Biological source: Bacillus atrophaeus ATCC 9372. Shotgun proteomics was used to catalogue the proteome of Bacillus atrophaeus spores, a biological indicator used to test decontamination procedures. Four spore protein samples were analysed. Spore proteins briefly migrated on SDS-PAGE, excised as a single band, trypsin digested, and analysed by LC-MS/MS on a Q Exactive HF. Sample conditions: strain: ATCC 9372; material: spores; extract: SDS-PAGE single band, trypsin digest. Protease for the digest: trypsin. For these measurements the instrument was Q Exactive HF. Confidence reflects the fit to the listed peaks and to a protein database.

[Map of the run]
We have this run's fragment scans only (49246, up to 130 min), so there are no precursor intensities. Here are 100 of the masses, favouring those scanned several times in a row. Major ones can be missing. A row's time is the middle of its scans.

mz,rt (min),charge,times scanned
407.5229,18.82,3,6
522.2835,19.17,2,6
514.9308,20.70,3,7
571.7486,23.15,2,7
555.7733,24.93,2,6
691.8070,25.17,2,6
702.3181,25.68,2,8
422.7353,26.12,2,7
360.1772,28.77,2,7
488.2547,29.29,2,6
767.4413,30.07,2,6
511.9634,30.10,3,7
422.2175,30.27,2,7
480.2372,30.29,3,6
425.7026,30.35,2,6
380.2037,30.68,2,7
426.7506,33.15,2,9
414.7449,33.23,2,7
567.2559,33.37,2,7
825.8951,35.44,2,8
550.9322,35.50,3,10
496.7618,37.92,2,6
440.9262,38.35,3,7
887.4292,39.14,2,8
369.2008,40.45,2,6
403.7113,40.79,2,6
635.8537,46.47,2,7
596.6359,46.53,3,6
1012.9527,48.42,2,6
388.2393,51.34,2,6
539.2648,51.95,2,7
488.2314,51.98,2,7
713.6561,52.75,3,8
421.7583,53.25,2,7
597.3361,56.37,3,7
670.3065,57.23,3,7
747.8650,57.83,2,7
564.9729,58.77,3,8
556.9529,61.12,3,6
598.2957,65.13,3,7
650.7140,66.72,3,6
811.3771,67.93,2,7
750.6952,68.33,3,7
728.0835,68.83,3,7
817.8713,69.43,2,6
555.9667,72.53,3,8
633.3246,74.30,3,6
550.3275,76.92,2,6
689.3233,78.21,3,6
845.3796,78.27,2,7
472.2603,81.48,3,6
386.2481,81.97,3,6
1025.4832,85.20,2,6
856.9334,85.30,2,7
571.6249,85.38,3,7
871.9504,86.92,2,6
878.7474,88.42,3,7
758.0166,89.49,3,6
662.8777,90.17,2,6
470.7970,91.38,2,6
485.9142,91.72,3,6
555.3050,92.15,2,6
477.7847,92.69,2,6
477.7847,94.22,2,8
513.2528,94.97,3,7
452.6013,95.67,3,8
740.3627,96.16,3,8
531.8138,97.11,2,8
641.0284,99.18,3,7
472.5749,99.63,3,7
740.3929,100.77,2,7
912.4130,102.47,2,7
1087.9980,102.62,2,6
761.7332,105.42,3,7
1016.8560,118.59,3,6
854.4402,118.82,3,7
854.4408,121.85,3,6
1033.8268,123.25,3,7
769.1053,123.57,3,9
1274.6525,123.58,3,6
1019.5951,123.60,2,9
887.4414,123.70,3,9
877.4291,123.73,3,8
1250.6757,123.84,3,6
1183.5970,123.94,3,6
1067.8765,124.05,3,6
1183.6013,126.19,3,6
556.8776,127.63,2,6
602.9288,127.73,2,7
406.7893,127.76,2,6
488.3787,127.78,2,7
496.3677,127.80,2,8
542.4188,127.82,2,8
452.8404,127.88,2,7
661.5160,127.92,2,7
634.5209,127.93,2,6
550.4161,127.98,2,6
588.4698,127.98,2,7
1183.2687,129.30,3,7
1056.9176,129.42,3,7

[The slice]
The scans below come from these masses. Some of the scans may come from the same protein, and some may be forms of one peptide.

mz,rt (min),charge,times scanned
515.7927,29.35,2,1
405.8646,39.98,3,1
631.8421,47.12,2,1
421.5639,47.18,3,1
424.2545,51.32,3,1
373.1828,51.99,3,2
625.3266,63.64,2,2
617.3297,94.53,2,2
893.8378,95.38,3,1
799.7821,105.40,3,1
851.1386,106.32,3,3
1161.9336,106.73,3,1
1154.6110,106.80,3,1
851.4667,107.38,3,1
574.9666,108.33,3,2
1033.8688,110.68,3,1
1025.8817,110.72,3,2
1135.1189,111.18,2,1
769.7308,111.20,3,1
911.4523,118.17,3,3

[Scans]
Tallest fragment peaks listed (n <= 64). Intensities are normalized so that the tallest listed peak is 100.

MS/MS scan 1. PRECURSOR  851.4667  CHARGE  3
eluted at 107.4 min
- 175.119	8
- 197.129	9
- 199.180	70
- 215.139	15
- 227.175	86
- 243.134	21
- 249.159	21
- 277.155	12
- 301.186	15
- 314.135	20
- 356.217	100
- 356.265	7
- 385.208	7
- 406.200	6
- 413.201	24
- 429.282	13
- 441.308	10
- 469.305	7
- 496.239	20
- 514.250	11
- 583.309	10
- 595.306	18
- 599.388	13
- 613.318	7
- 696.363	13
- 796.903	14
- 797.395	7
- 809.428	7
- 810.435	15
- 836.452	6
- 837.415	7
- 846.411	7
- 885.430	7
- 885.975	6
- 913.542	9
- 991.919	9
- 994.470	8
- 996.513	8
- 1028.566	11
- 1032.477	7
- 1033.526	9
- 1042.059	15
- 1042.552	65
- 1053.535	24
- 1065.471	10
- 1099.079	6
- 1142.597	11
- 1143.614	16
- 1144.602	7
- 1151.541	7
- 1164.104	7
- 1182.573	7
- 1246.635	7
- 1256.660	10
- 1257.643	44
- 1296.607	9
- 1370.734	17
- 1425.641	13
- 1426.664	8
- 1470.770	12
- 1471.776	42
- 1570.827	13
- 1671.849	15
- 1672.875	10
Putative peptide: LLEIPSEVTVTLNN(deam)DNTVAVKGPK, 0.65; else LLEIPSEVTVTLN(deam)NDNTVAVKGPK, 0.30
Protein: Large ribosomal subunit protein uL6 (rplF, A0ABM5M3Q7)
Peak identities for the leading candidate: 197.129 is TL-H2O internal | 199.180 is a2 | 215.139 is TL internal | 227.175 is b2 | 243.134 is LE internal | 301.186 is y3 | 314.135 is PSE internal | 356.217 is b3 | 413.201 is PSEV internal | 429.282 is y4 | 441.308 is a4 | 469.305 is b4 | 514.250 is PSEVT internal | 599.388 is y6 | 613.318 is PSEVTV internal | 836.452 is y16++ | 885.975 is y17++ | 913.542 is y9 | 1028.566 is y10 | 1033.526 is y20-H2O++ | 1042.552 is y20++ | 1099.079 is y21++ | 1143.614 is y11 | 1257.643 is y12 | 1370.734 is y13 | 1471.776 is y14 | 1570.827 is y15

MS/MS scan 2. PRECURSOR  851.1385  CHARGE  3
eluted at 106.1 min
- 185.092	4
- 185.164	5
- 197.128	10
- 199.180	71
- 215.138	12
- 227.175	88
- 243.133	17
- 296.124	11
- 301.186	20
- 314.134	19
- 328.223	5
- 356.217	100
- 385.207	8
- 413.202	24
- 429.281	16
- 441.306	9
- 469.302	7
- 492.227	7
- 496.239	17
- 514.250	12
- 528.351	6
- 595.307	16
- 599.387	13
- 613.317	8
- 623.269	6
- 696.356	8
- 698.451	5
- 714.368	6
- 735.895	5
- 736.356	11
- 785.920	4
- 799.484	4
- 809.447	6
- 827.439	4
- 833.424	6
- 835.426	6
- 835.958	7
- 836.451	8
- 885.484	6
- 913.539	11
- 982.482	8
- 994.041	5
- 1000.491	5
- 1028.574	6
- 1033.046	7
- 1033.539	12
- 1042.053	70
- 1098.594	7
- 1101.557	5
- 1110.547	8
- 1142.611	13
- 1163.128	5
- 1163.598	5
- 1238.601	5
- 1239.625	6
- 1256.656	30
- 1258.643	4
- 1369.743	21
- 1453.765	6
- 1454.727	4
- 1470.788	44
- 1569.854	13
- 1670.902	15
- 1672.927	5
Putative peptide: LLEIPSEVTVTLNNDNTVAVKGPK, 0.99
Protein: Large ribosomal subunit protein uL6 (rplF, A0ABM5M3Q7)
Peak identities: 185.092 is PS internal | 197.128 is TL-H2O internal | 199.180 is a2 | 215.138 is TL internal | 227.175 is b2 | 243.133 is LE internal | 296.124 is PSE-H2O internal | 301.186 is y3 | 314.134 is PSE internal | 328.223 is a3 | 356.217 is b3 | 413.202 is PSEV internal | 429.281 is y4 | 441.306 is a4 | 469.302 is b4 | 514.250 is PSEVT internal | 528.351 is y5 | 599.387 is y6 | 613.317 is PSEVTV internal | 698.451 is y7 | 735.895 is y14++ | 827.439 is y16-NH3++ | 835.958 is y16++ | 885.484 is y17++ | 913.539 is y9 | 1028.574 is y10 | 1033.046 is y20-H2O++ | 1033.539 is y20-NH3++ | 1042.053 is y20++ | 1098.594 is y21++ | 1142.611 is y11 | 1163.128 is y22++ | 1239.625 is y12-NH3 | 1256.656 is y12 | 1369.743 is y13 | 1453.765 is y14-NH3 | 1470.788 is y14 | 1569.854 is y15 | 1670.902 is y16

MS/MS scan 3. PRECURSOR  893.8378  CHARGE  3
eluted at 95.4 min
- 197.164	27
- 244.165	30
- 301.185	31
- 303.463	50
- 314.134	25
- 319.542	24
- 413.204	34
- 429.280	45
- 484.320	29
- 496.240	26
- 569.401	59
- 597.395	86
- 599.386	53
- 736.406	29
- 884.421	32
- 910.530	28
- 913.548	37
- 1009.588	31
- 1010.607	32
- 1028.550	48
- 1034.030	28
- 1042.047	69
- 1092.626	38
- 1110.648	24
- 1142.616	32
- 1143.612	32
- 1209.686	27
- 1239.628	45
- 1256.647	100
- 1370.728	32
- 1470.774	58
Relative to scan 2, the neutral mass is about 128.10 Da heavier. Recurring here: scan 2's y3, y4, y6, y9, y11, y12, y14 and y20++. Moved by the same mass: scan 2's b3 to 484.320 (b4 here), b4 to 597.395 (b5 here).
Putative peptide: KLLEIPSEVTVTLNNDNTVAVKGPK, 0.99
Protein: Large ribosomal subunit protein uL6 (rplF, A0ABM5M3Q7)
Peak identities: 244.165 is y2 | 301.185 is y3 | 314.134 is PSE internal | 413.204 is PSEV internal | 429.280 is y4 | 484.320 is b4 | 569.401 is a5 | 597.395 is b5 | 599.386 is y6 | 910.530 is b8 | 913.548 is y9 | 1009.588 is b9 | 1042.047 is y20++ | 1092.626 is b10-H2O | 1110.648 is b10 | 1142.616 is y11 | 1143.612 is y11 isotope | 1209.686 is b11 | 1239.628 is y12-NH3 | 1256.647 is y12 | 1470.774 is y14

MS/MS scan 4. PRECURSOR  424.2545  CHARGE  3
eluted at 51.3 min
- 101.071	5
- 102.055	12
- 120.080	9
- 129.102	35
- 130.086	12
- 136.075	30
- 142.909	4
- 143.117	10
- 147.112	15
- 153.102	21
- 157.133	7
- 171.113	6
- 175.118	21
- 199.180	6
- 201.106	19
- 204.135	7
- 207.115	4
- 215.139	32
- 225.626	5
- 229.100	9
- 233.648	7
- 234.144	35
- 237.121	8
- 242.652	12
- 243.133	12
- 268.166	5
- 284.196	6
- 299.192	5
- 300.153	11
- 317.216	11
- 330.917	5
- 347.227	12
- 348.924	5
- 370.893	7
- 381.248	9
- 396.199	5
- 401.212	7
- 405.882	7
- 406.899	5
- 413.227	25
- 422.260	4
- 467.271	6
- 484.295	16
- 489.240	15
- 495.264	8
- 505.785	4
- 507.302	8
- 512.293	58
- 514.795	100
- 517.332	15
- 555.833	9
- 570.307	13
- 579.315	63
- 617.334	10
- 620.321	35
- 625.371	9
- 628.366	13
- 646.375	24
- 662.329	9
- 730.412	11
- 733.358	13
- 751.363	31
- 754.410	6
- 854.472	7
Putative peptide: QRQVIEGIISK, 0.99
Protein: Polyisoprenyl-teichoic acid--peptidoglycan teichoic acid transferase TagU (tagU, A0ABM5M1T4)
Peak identities: 101.071 is a1 | 102.055 is imm. E | 129.102 is y1-H2O | 130.086 is y1-NH3 | 147.112 is y1 | 207.115 is b3++ | 234.144 is y2 | 284.196 is GII internal | 300.153 is IEG internal | 347.227 is y3 | 396.199 is b3-NH3 | 413.227 is b3 | 484.295 is a4 | 495.264 is b4-NH3 | 512.293 is b4 | 517.332 is y5 | 625.371 is b5 | 628.366 is y6-H2O | 646.375 is y6 | 754.410 is b6

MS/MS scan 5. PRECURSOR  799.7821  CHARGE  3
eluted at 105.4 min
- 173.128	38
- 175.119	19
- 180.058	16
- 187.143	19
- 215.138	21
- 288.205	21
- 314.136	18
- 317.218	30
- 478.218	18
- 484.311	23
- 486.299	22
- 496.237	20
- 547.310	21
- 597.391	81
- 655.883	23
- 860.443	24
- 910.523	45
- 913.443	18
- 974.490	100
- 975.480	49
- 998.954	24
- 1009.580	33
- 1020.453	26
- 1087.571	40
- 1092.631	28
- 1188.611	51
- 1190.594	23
Relative to scan 3, this peptide measures about 282.17 Da lighter. Recurring here: scan 3's b4, b5, b8 and b9. Shifted by that mass: that scan's y6 to 317.218 (y3 here), y11 to 860.443 (y8 here), y12 to 974.490 (y9 here), y14 to 1188.611 (y11 here).
Putative peptide: KLLEIPSEVTVTLNNDNTVAVK, 0.90
Protein: Large ribosomal subunit protein uL6 (rplF, A0ABM5M3Q7)
Peak identities: 187.143 is TL-CO internal | 215.138 is TL internal | 314.136 is PSE internal | 317.218 is y3 | 484.311 is b4 | 547.310 is b10-NH3++ | 597.391 is b5 | 655.883 is b12++ | 860.443 is y8 | 910.523 is b8 | 974.490 is y9 | 1009.580 is b9 | 1087.571 is y10 | 1092.631 is b10-H2O | 1188.611 is y11

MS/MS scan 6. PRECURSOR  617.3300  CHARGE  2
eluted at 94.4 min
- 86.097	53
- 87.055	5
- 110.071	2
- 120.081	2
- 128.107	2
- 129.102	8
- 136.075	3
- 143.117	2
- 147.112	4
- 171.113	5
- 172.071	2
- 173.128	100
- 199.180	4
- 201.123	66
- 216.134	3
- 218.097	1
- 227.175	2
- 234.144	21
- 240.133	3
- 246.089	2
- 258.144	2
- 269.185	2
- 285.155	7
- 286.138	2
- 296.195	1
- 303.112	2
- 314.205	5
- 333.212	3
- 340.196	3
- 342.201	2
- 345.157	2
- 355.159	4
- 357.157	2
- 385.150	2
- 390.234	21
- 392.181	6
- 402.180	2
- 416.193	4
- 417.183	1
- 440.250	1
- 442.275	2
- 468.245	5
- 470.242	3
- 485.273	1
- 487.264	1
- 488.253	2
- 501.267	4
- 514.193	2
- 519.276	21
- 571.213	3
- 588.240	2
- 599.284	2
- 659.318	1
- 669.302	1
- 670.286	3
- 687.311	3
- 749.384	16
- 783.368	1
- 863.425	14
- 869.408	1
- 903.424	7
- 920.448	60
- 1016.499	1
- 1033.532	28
Putative peptide: SLLGNMVEGVSK, 0.99
Protein: Large ribosomal subunit protein uL6 (rplF, A0ABM5M3Q7)
Peak identities: 86.097 is imm. L/I | 87.055 is imm. N | 129.102 is y1-H2O | 143.117 is LG-CO internal | 147.112 is y1 | 171.113 is LG internal | 172.071 is GN internal | 173.128 is a2 | 199.180 is LL-CO internal | 201.123 is b2 | 216.134 is y2-H2O | 218.097 is NM-CO internal | 227.175 is LL internal | 234.144 is y2 | 246.089 is NM internal | 285.155 is LGN internal | 286.138 is VEG internal | 296.195 is b3-H2O | 303.112 is GNM internal | 314.205 is b3 | 333.212 is y3 | 345.157 is NMV internal | 390.234 is y4 | 402.180 is GNMV internal | 416.193 is LGNM internal | 468.245 is b5-NH3 | 485.273 is b5 | 501.267 is y5-H2O | 519.276 is y5 | 599.284 is b6-NH3 | 749.384 is y7 | 863.425 is y8 | 903.424 is y9-NH3 | 920.448 is y9 | 1016.499 is y10-NH3 | 1033.532 is y10

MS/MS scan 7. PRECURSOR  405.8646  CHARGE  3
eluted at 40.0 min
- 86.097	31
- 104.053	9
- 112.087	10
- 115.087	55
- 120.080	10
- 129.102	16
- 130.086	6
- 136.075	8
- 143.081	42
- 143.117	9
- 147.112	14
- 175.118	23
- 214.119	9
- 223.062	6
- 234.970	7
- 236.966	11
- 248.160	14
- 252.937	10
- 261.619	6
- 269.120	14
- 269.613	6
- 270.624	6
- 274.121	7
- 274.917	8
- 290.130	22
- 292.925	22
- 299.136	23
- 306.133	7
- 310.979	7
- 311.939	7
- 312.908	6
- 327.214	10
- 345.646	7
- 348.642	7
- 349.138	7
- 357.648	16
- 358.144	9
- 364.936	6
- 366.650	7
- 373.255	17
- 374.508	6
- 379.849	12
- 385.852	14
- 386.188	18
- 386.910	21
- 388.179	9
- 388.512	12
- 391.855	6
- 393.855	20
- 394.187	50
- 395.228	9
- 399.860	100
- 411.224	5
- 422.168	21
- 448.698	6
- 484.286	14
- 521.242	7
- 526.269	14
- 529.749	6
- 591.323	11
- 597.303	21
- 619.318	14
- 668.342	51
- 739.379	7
Putative peptide: GIRYEGEVVR with a calcium ion in place of two protons (+37.947 Da); the site is not settled, 0.90
Protein: Large ribosomal subunit protein uL6 (rplF, A0ABM5M3Q7)
Peak identities: 86.097 is imm. L/I | 112.087 is imm. R-NH3 | 136.075 is imm. Y | 143.117 is a2 | 175.118 is y1 | 261.619 is y4-H2O++ | 270.624 is y4++ | 290.130 is y5-H2O++ | 299.136 is y5++ | 327.214 is b3 | 373.255 is y3 | 399.860 is precursor-H2O+++ | 422.168 is b7++ | 591.323 is a5 | 619.318 is b5

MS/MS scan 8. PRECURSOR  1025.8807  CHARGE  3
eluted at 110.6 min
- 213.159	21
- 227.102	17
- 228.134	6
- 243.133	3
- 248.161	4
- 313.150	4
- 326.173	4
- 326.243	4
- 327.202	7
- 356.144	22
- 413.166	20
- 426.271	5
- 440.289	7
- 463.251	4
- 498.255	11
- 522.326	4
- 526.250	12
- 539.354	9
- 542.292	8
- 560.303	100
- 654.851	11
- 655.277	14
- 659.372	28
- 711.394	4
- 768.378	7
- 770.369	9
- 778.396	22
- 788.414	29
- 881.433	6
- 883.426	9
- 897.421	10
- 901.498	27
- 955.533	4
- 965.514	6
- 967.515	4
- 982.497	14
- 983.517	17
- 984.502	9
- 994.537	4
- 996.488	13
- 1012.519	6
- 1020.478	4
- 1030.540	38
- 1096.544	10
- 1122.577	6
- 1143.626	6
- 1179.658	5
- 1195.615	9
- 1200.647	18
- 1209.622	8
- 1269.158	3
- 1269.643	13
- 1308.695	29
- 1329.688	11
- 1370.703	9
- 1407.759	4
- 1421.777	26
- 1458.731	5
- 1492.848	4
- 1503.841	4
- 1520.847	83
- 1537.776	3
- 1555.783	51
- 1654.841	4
Putative peptide: LVLNVGYSHPVEIVPEEGIEIEVPSQTK, 0.99
Protein: Large ribosomal subunit protein uL6 (rplF, A0ABM5M3Q7)
Peak identities: 213.159 is b2 | 227.102 is PE internal | 228.134 is LN internal | 243.133 is EI internal | 248.161 is y2 | 313.150 is PSQ internal | 326.173 is PVE internal | 326.243 is b3 | 327.202 is VLN internal | 356.144 is PEE internal | 413.166 is PEEG internal | 426.271 is VLNV internal | 440.289 is b4 | 463.251 is y4 | 522.326 is b5-NH3 | 526.250 is PEEGI internal | 539.354 is b5 | 542.292 is y5-H2O | 560.303 is y5 | 654.851 is b12++ | 659.372 is y6 | 711.394 is b13++ | 778.396 is y14++ | 788.414 is y7 | 901.498 is y8 | 965.514 is b9-H2O | 1030.540 is y9 | 1143.626 is y10 | 1179.658 is b11 | 1200.647 is y11 | 1308.695 is b12 | 1329.688 is y12 | 1421.777 is b13 | 1458.731 is y13 | 1492.848 is a14 | 1520.847 is b14 | 1537.776 is y14-H2O | 1555.783 is y14 | 1654.841 is y15

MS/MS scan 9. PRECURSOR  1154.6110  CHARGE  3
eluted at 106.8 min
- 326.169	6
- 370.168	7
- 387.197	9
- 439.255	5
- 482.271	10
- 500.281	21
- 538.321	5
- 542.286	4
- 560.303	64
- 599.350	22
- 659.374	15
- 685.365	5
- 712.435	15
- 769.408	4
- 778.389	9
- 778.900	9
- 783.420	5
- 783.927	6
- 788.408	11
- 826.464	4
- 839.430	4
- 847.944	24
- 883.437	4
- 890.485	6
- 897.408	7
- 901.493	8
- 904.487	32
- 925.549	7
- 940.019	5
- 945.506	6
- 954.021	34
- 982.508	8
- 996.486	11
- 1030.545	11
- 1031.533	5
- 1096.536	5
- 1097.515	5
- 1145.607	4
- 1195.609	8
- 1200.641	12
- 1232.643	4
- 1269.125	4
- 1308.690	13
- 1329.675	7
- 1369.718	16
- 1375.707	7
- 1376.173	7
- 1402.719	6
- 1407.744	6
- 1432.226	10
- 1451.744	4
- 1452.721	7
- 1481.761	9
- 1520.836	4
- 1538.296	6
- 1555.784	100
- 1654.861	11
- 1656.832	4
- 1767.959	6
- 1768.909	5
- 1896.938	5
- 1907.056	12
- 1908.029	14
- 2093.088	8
Compared with scan 8, this peptide measures about 386.19 Da heavier. Recurring here: scan 8's y7, y8, y9, y11, y12, y14, y14++ and y15. Shifted by that mass, divided by the ion's charge: that scan's b2 to 599.350 (b6 here), b3 to 712.435 (b7 here), b4 to 826.464 (b8 here), b5 to 925.549 (b9 here), b12++ to 847.944 (b16++ here).
Putative peptide: SGNKLVLNVGYSHPVEIVPEEGIEIEVPSQTK, 0.99
Protein: Large ribosomal subunit protein uL6 (rplF, A0ABM5M3Q7)
Peak identities: 326.169 is PVE internal | 370.168 is b4-NH3 | 387.197 is b4 | 439.255 is PVEI internal | 482.271 is b5-H2O | 500.281 is b5 | 538.321 is PVEIV internal | 542.286 is y5-H2O | 560.303 is y5 | 599.350 is b6 | 659.374 is y6 | 685.365 is b13++ | 712.435 is b7 | 778.389 is y14++ | 783.420 is b15++ | 783.927 is b15++ isotope | 788.408 is y7 | 826.464 is b8 | 839.430 is b16-NH3++ | 847.944 is b16++ | 901.493 is y8 | 904.487 is b17++ | 925.549 is b9 | 945.506 is b18-NH3++ | 954.021 is b18++ | 1030.545 is y9 | 1200.641 is y11 | 1232.643 is b12 | 1269.125 is y23++ | 1329.675 is y12 | 1369.718 is b13 | 1375.707 is y25++ | 1432.226 is y26++ | 1451.744 is b27++ | 1481.761 is y27++ | 1538.296 is y28++ | 1555.784 is y14 | 1654.861 is y15 | 1767.959 is y16 | 1907.056 is b18 | 2093.088 is y19

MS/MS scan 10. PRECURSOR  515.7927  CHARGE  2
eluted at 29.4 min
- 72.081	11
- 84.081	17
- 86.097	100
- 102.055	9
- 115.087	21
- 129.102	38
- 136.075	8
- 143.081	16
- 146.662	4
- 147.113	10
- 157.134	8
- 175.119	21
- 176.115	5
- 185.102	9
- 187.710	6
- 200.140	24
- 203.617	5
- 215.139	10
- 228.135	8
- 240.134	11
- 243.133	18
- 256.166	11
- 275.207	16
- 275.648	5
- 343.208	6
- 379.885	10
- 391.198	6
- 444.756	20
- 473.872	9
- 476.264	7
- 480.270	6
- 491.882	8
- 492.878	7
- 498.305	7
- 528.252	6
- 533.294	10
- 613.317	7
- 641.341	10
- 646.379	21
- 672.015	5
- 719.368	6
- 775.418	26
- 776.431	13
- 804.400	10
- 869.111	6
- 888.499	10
Putative peptide: AAIELEEKK, 0.99
Protein: Bacteriophage SP-beta YorD domain-containing protein (BATR1942_07545, A0ABM5LXD7)
Peak identities: 84.081 is imm. K-NH3 | 86.097 is imm. L/I | 102.055 is imm. E | 115.087 is a2 | 129.102 is y1-H2O | 143.081 is b2 | 147.113 is y1 | 215.139 is IE-CO internal | 243.133 is IE internal | 256.166 is b3 | 275.207 is y2 | 444.756 is y7++ | 480.270 is y8++ | 533.294 is y4 | 646.379 is y5 | 775.418 is y6 | 888.499 is y7

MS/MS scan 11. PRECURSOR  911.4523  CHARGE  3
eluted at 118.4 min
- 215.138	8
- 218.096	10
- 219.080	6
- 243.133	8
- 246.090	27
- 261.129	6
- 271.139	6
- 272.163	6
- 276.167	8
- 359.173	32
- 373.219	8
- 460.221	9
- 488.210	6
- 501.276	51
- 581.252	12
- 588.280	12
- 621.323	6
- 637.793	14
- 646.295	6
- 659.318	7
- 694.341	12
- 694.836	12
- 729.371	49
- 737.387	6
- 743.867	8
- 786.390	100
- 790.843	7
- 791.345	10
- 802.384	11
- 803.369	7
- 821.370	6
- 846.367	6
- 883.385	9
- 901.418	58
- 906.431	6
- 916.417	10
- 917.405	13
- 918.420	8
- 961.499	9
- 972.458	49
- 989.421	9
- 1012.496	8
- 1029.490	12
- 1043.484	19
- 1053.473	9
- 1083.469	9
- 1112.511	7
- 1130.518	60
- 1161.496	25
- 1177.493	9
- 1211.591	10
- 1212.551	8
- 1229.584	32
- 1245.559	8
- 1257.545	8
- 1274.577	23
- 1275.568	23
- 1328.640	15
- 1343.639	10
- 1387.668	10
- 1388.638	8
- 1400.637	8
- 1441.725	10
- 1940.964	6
Putative peptide: unassigned

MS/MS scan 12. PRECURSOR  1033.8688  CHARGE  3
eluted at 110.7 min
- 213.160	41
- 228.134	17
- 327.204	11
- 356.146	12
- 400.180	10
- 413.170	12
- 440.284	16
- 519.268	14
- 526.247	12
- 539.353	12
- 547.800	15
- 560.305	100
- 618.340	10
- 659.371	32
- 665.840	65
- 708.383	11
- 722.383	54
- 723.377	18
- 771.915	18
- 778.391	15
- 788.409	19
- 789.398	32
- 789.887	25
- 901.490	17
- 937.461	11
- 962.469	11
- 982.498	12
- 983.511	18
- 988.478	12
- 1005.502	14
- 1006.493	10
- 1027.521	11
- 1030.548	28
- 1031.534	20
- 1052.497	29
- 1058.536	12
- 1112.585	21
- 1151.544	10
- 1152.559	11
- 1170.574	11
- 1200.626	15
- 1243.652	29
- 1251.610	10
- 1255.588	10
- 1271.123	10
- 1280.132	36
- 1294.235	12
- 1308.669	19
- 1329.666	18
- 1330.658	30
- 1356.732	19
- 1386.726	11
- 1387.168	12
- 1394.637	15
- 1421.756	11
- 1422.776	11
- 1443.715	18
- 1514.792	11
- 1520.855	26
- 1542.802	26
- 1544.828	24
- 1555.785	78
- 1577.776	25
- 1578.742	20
Putative peptide: LVLNVGYSHPVEIVPEEGIEIEVPSQTK and an aluminium ion in place of three protons (+23.958 Da), position not fixed by the fragments, 0.40
Protein: Large ribosomal subunit protein uL6 (rplF, A0ABM5M3Q7), if the peptide is right
Peak identities: 213.160 is b2 | 327.204 is VLN internal | 356.146 is PEE internal | 440.284 is b4 | 526.247 is PEEGI internal | 539.353 is b5 | 560.305 is y5 | 659.371 is y6 | 723.377 is b13++ | 778.391 is y14++ | 788.409 is y7 | 901.490 is y8 | 1030.548 is y9 | 1200.626 is y11 | 1329.666 is y12 | 1330.658 is y24++ | 1544.828 is b14 | 1555.785 is y14

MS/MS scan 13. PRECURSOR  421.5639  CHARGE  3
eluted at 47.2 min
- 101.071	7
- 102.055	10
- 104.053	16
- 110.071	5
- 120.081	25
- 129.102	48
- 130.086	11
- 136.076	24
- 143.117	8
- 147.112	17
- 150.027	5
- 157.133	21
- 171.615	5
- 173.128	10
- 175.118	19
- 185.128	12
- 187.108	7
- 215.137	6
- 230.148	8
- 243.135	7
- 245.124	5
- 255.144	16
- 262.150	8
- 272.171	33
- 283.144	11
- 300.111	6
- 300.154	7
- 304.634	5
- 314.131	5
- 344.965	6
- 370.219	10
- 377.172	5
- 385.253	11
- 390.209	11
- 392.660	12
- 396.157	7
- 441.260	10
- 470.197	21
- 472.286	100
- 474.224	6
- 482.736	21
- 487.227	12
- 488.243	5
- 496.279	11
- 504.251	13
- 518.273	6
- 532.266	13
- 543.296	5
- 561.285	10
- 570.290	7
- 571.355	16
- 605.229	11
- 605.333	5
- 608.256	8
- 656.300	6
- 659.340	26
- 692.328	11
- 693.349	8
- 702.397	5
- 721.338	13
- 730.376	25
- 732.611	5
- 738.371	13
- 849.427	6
Putative peptide: TKTTEMVSIPR, 0.99
Protein: Polyisoprenyl-teichoic acid--peptidoglycan teichoic acid transferase TagU (tagU, A0ABM5M1T4)
Peak identities: 102.055 is imm. E | 104.053 is imm. M | 175.118 is y1 | 230.148 is b2 | 255.144 is y2-NH3 | 272.171 is y2 | 385.253 is y3 | 472.286 is y4 | 561.285 is b5 | 571.355 is y5 | 692.328 is b6 | 702.397 is y6

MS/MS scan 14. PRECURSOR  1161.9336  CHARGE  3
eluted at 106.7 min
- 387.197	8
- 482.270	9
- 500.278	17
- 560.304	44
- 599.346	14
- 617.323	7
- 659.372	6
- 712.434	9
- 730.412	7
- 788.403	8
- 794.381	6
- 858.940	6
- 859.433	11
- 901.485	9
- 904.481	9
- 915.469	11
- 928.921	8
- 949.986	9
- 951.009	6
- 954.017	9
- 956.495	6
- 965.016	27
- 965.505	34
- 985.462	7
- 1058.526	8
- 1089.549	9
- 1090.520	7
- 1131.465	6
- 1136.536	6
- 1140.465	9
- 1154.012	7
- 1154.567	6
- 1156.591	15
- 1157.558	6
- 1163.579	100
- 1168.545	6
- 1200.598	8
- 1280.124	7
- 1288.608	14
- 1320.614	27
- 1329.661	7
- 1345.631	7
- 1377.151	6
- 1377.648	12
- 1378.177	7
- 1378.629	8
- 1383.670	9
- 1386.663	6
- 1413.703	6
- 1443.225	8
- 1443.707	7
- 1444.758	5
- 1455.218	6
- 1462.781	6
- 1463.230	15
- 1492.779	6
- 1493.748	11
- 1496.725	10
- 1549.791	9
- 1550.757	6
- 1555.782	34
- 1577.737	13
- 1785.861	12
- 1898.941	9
Putative peptide: SGNKLVLNVGYSHPVEIVPEEGIEIEVPSQTK and a sodium ion in place of a proton (+21.982 Da), position not fixed by the fragments, 0.40
Protein: Large ribosomal subunit protein uL6 (rplF, A0ABM5M3Q7), if the peptide is right
Peak identities: 387.197 is b4 | 482.270 is b5-H2O | 500.278 is b5 | 560.304 is y5 | 599.346 is b6 | 659.372 is y6 | 712.434 is b7 | 788.403 is y7 | 858.940 is b16++ | 901.485 is y8 | 915.469 is b17++ | 956.495 is b18-NH3++ | 965.016 is b18++ | 1280.124 is y23++ | 1329.661 is y24++ | 1378.177 is y25-NH3++ | 1386.663 is y25++ | 1443.225 is y26++ | 1462.781 is b27++ | 1492.779 is y27++ | 1555.782 is y14

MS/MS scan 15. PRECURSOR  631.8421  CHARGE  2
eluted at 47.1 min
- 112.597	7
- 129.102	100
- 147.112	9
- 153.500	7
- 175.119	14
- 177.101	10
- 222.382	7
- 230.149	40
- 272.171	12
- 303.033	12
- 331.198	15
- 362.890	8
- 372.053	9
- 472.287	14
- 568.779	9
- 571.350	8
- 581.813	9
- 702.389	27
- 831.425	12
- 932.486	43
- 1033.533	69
The same neutral mass as scan 13, in a different charge state and at about the same time. Shared peaks include scan 13's b2, y1, y2, y4, y5 and y6.
Putative peptide: TKTTEMVSIPR, 0.99
Protein: Polyisoprenyl-teichoic acid--peptidoglycan teichoic acid transferase TagU (tagU, A0ABM5M1T4)
Peak identities: 175.119 is y1 | 230.149 is b2 | 272.171 is y2 | 331.198 is b3 | 472.287 is y4 | 571.350 is y5 | 702.389 is y6 | 932.486 is y8 | 1033.533 is y9

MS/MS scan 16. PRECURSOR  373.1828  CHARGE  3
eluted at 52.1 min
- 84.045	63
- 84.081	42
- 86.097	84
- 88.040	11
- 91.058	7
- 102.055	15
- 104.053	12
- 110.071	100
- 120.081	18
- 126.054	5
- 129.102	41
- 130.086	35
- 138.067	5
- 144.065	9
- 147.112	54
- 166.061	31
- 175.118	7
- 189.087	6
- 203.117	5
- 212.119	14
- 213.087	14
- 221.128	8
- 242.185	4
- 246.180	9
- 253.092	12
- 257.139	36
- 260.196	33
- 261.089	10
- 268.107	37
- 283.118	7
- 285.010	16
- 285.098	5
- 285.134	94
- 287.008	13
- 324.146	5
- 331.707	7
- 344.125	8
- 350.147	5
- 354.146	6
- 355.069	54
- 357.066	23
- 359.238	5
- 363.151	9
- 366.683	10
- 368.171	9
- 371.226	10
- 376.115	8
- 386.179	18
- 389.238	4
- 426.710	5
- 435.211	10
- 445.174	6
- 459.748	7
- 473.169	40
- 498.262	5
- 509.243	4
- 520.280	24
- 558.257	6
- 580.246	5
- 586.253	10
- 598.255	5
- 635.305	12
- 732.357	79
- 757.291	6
Putative peptide: TFHPDMEIK, 0.99
Protein: Large ribosomal subunit protein uL6 (rplF, A0ABM5M3Q7)
Peak identities: 84.045 is imm. E-H2O | 84.081 is imm. K-NH3 | 86.097 is imm. L/I | 88.040 is imm. D | 102.055 is imm. E | 104.053 is imm. M | 110.071 is imm. H | 120.081 is imm. F | 129.102 is y1-H2O | 130.086 is y1-NH3 | 147.112 is y1 | 213.087 is PD internal | 221.128 is a2 | 242.185 is y2-H2O | 257.139 is FH-CO internal | 260.196 is y2 | 261.089 is ME internal | 285.134 is FH internal | 344.125 is PDM internal | 350.147 is HPD internal | 366.683 is y6++ | 368.171 is b3-H2O | 371.226 is y3-H2O | 376.115 is DME internal | 386.179 is b3 | 389.238 is y3 | 435.211 is y7++ | 473.169 is PDME internal | 520.280 is y4 | 580.246 is b5-H2O | 586.253 is PDMEI internal | 598.255 is b5 | 635.305 is y5 | 732.357 is y6

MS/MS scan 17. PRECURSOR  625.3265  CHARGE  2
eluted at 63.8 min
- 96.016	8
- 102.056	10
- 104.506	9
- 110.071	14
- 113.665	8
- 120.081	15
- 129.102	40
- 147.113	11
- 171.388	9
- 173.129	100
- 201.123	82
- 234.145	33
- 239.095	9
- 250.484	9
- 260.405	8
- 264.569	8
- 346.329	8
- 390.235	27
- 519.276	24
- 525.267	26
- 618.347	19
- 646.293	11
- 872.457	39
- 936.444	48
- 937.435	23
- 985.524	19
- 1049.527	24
Against scan 6, this peptide measures about 15.99 Da heavier. Recurring here: that scan's b2, y1, y2, y4 and y5. Moved by the same mass: scan 6's y9 to 936.444, y10 to 1049.527.
Putative peptide: SLLGNM(ox)VEGVSK, 0.99
Protein: Large ribosomal subunit protein uL6 (rplF, A0ABM5M3Q7)
Peak identities: 102.056 is imm. E | 129.102 is y1-H2O | 147.113 is y1 | 173.129 is a2 | 201.123 is b2 | 234.145 is y2 | 390.235 is y4 | 519.276 is y5 | 525.267 is y10++ | 618.347 is y6 | 936.444 is y9 | 985.524 is y10-CH4SO | 1049.527 is y10

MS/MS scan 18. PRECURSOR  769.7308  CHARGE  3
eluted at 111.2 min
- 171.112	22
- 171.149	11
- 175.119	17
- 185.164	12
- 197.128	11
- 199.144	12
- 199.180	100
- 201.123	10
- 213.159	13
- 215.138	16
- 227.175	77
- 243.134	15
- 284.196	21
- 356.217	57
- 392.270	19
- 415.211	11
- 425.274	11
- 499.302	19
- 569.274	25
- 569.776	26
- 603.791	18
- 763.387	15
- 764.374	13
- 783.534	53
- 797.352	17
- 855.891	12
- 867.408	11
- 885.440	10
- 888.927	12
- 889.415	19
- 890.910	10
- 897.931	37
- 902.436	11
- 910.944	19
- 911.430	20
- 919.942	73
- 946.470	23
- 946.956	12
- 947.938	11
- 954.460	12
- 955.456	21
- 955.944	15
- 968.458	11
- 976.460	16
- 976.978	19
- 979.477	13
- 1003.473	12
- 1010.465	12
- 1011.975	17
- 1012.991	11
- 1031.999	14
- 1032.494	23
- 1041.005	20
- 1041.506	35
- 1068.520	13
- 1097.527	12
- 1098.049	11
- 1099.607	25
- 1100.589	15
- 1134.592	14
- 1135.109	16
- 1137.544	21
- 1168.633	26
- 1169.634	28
Putative peptide: unknown

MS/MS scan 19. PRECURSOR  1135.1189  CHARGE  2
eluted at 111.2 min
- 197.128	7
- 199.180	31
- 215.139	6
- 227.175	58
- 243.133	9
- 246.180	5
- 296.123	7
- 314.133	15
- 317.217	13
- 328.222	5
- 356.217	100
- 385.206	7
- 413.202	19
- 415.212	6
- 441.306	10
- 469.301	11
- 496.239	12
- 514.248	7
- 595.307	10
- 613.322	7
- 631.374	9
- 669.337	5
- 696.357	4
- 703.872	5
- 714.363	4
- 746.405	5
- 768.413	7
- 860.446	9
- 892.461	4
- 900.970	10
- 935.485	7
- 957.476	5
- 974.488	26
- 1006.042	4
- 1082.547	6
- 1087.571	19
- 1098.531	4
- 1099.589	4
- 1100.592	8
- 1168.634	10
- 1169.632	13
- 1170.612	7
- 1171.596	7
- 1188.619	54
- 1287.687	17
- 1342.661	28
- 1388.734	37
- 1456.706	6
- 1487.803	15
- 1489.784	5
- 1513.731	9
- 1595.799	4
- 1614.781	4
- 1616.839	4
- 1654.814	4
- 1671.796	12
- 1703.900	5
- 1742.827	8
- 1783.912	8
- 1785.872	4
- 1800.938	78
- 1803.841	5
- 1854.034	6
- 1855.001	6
Relative to scan 5, this peptide measures about 128.10 Da lighter. The peaks in common include scan 5's y3, y8, y9, y10 and y11. Shifted by that mass: scan 5's b4 to 356.217 (b3 here), b5 to 469.301 (b4 here).
Putative peptide: LLEIPSEVTVTLNNDNTVAVK, 0.99
Protein: Large ribosomal subunit protein uL6 (rplF, A0ABM5M3Q7)
Peak identities: 197.128 is TL-H2O internal | 199.180 is a2 | 215.139 is TL internal | 227.175 is b2 | 243.133 is LE internal | 246.180 is y2 | 296.123 is PSE-H2O internal | 314.133 is PSE internal | 317.217 is y3 | 328.222 is a3 | 356.217 is b3 | 413.202 is PSEV internal | 441.306 is a4 | 469.301 is b4 | 514.248 is PSEVT internal | 613.322 is PSEVTV internal | 631.374 is y6 | 746.405 is y7 | 860.446 is y8 | 892.461 is y17-NH3++ | 900.970 is y17++ | 974.488 is y9 | 1087.571 is y10 | 1170.612 is y11-H2O | 1171.596 is y11-NH3 | 1188.619 is y11 | 1287.687 is y12 | 1388.734 is y13 | 1487.803 is y14 | 1616.839 is y15 | 1783.912 is y17-NH3 | 1800.938 is y17

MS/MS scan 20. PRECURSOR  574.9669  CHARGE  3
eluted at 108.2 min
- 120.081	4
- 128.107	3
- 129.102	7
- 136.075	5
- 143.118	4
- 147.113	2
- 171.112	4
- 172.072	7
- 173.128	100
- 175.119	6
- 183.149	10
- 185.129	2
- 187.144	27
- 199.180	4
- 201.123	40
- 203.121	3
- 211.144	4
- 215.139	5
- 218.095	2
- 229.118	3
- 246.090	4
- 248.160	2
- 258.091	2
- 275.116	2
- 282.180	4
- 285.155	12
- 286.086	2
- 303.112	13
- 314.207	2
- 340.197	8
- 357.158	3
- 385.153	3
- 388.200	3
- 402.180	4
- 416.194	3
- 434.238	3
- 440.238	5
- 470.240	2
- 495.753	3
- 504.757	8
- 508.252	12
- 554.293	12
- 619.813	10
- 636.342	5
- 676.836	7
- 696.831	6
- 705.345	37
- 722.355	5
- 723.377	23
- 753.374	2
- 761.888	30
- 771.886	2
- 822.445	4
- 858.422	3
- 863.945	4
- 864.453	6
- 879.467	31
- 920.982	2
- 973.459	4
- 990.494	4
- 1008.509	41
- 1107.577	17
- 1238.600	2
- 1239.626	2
Compared with scan 6, the neutral mass is about 489.23 Da heavier. Shared peaks include that scan's b2 and b3. Moved by the same mass: that scan's y1 to 636.342 (y5 here), y2 to 723.377 (y6 here), y3 to 822.445 (y7 here), y4 to 879.467 (y8 here), y5 to 1008.509 (y9 here).
Putative peptide: SLLGNMVEGVSKGFER, 0.99
Protein: Large ribosomal subunit protein uL6 (rplF, A0ABM5M3Q7)
Peak identities: 120.081 is imm. F | 143.118 is LG-CO internal | 171.112 is LG internal | 172.072 is GN internal | 173.128 is a2 | 175.119 is y1 | 201.123 is b2 | 218.095 is NM-CO internal | 229.118 is VE internal | 246.090 is NM internal | 285.155 is LGN internal | 303.112 is GNM internal | 314.207 is b3 | 402.180 is GNMV internal | 416.194 is LGNM internal | 440.238 is y8++ | 495.753 is y9-H2O++ | 504.757 is y9++ | 508.252 is y4 | 554.293 is y10++ | 619.813 is y11++ | 636.342 is y5 | 676.836 is y12++ | 696.831 is y13-NH3++ | 705.345 is y13++ | 723.377 is y6 | 753.374 is y14-NH3++ | 761.888 is y14++ | 822.445 is y7 | 879.467 is y8 | 990.494 is y9-H2O | 1008.509 is y9 | 1107.577 is y10

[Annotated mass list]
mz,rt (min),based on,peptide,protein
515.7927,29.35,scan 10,AAIELEEKK,Bacteriophage SP-beta YorD domain-containing protein (A0ABM5LXD7)
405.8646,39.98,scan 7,GIRYEGEVVR with a calcium ion in place of two protons (+37.947 Da); the site is not settled,rplF
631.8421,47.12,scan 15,TKTTEMVSIPR,tagU
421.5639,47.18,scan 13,TKTTEMVSIPR,tagU
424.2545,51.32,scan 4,QRQVIEGIISK,tagU
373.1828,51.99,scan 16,TFHPDMEIK,rplF
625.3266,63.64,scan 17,SLLGNM(ox)VEGVSK,rplF
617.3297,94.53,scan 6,SLLGNMVEGVSK,rplF
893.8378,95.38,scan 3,KLLEIPSEVTVTLNNDNTVAVKGPK,rplF
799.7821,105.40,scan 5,KLLEIPSEVTVTLNNDNTVAVK,rplF
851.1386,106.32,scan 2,LLEIPSEVTVTLNNDNTVAVKGPK,rplF
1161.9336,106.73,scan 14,"SGNKLVLNVGYSHPVEIVPEEGIEIEVPSQTK and a sodium ion in place of a proton (+21.982 Da), position not fixed by the fragments (only a guess)","rplF, if the peptide is right"
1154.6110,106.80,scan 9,SGNKLVLNVGYSHPVEIVPEEGIEIEVPSQTK,rplF
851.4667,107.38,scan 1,LLEIPSEVTVTLNN(deam)DNTVAVKGPK (site uncertain),rplF
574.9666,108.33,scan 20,SLLGNMVEGVSKGFER,rplF
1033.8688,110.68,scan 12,LVLNVGYSHPVEIVPEEGIEIEVPSQTK with an aluminium ion in place of three protons (+23.958 Da); the site is not settled (only a guess),"rplF, if the peptide is right"
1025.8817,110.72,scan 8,LVLNVGYSHPVEIVPEEGIEIEVPSQTK,rplF
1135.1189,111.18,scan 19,LLEIPSEVTVTLNNDNTVAVK,rplF
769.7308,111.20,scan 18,not assigned,-
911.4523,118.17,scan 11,not assigned,-

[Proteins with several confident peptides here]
- Scans 1, 2, 3, 5, 6, 7, 8, 9, 16, 17, 19 and 20: 10 peptides of Large ribosomal subunit protein uL6 (rplF, A0ABM5M3Q7). These scans cover residues 7-31, 37-45, 71-86, 100-131 and 162-171 of its 179 residues. Scans 12 and 14 may belong here too.
- Scans 4, 13 and 15: 2 peptides of Polyisoprenyl-teichoic acid--peptidoglycan teichoic acid transferase TagU (tagU, A0ABM5M1T4). These scans cover residues 96-106 and 214-224 of its 305 residues.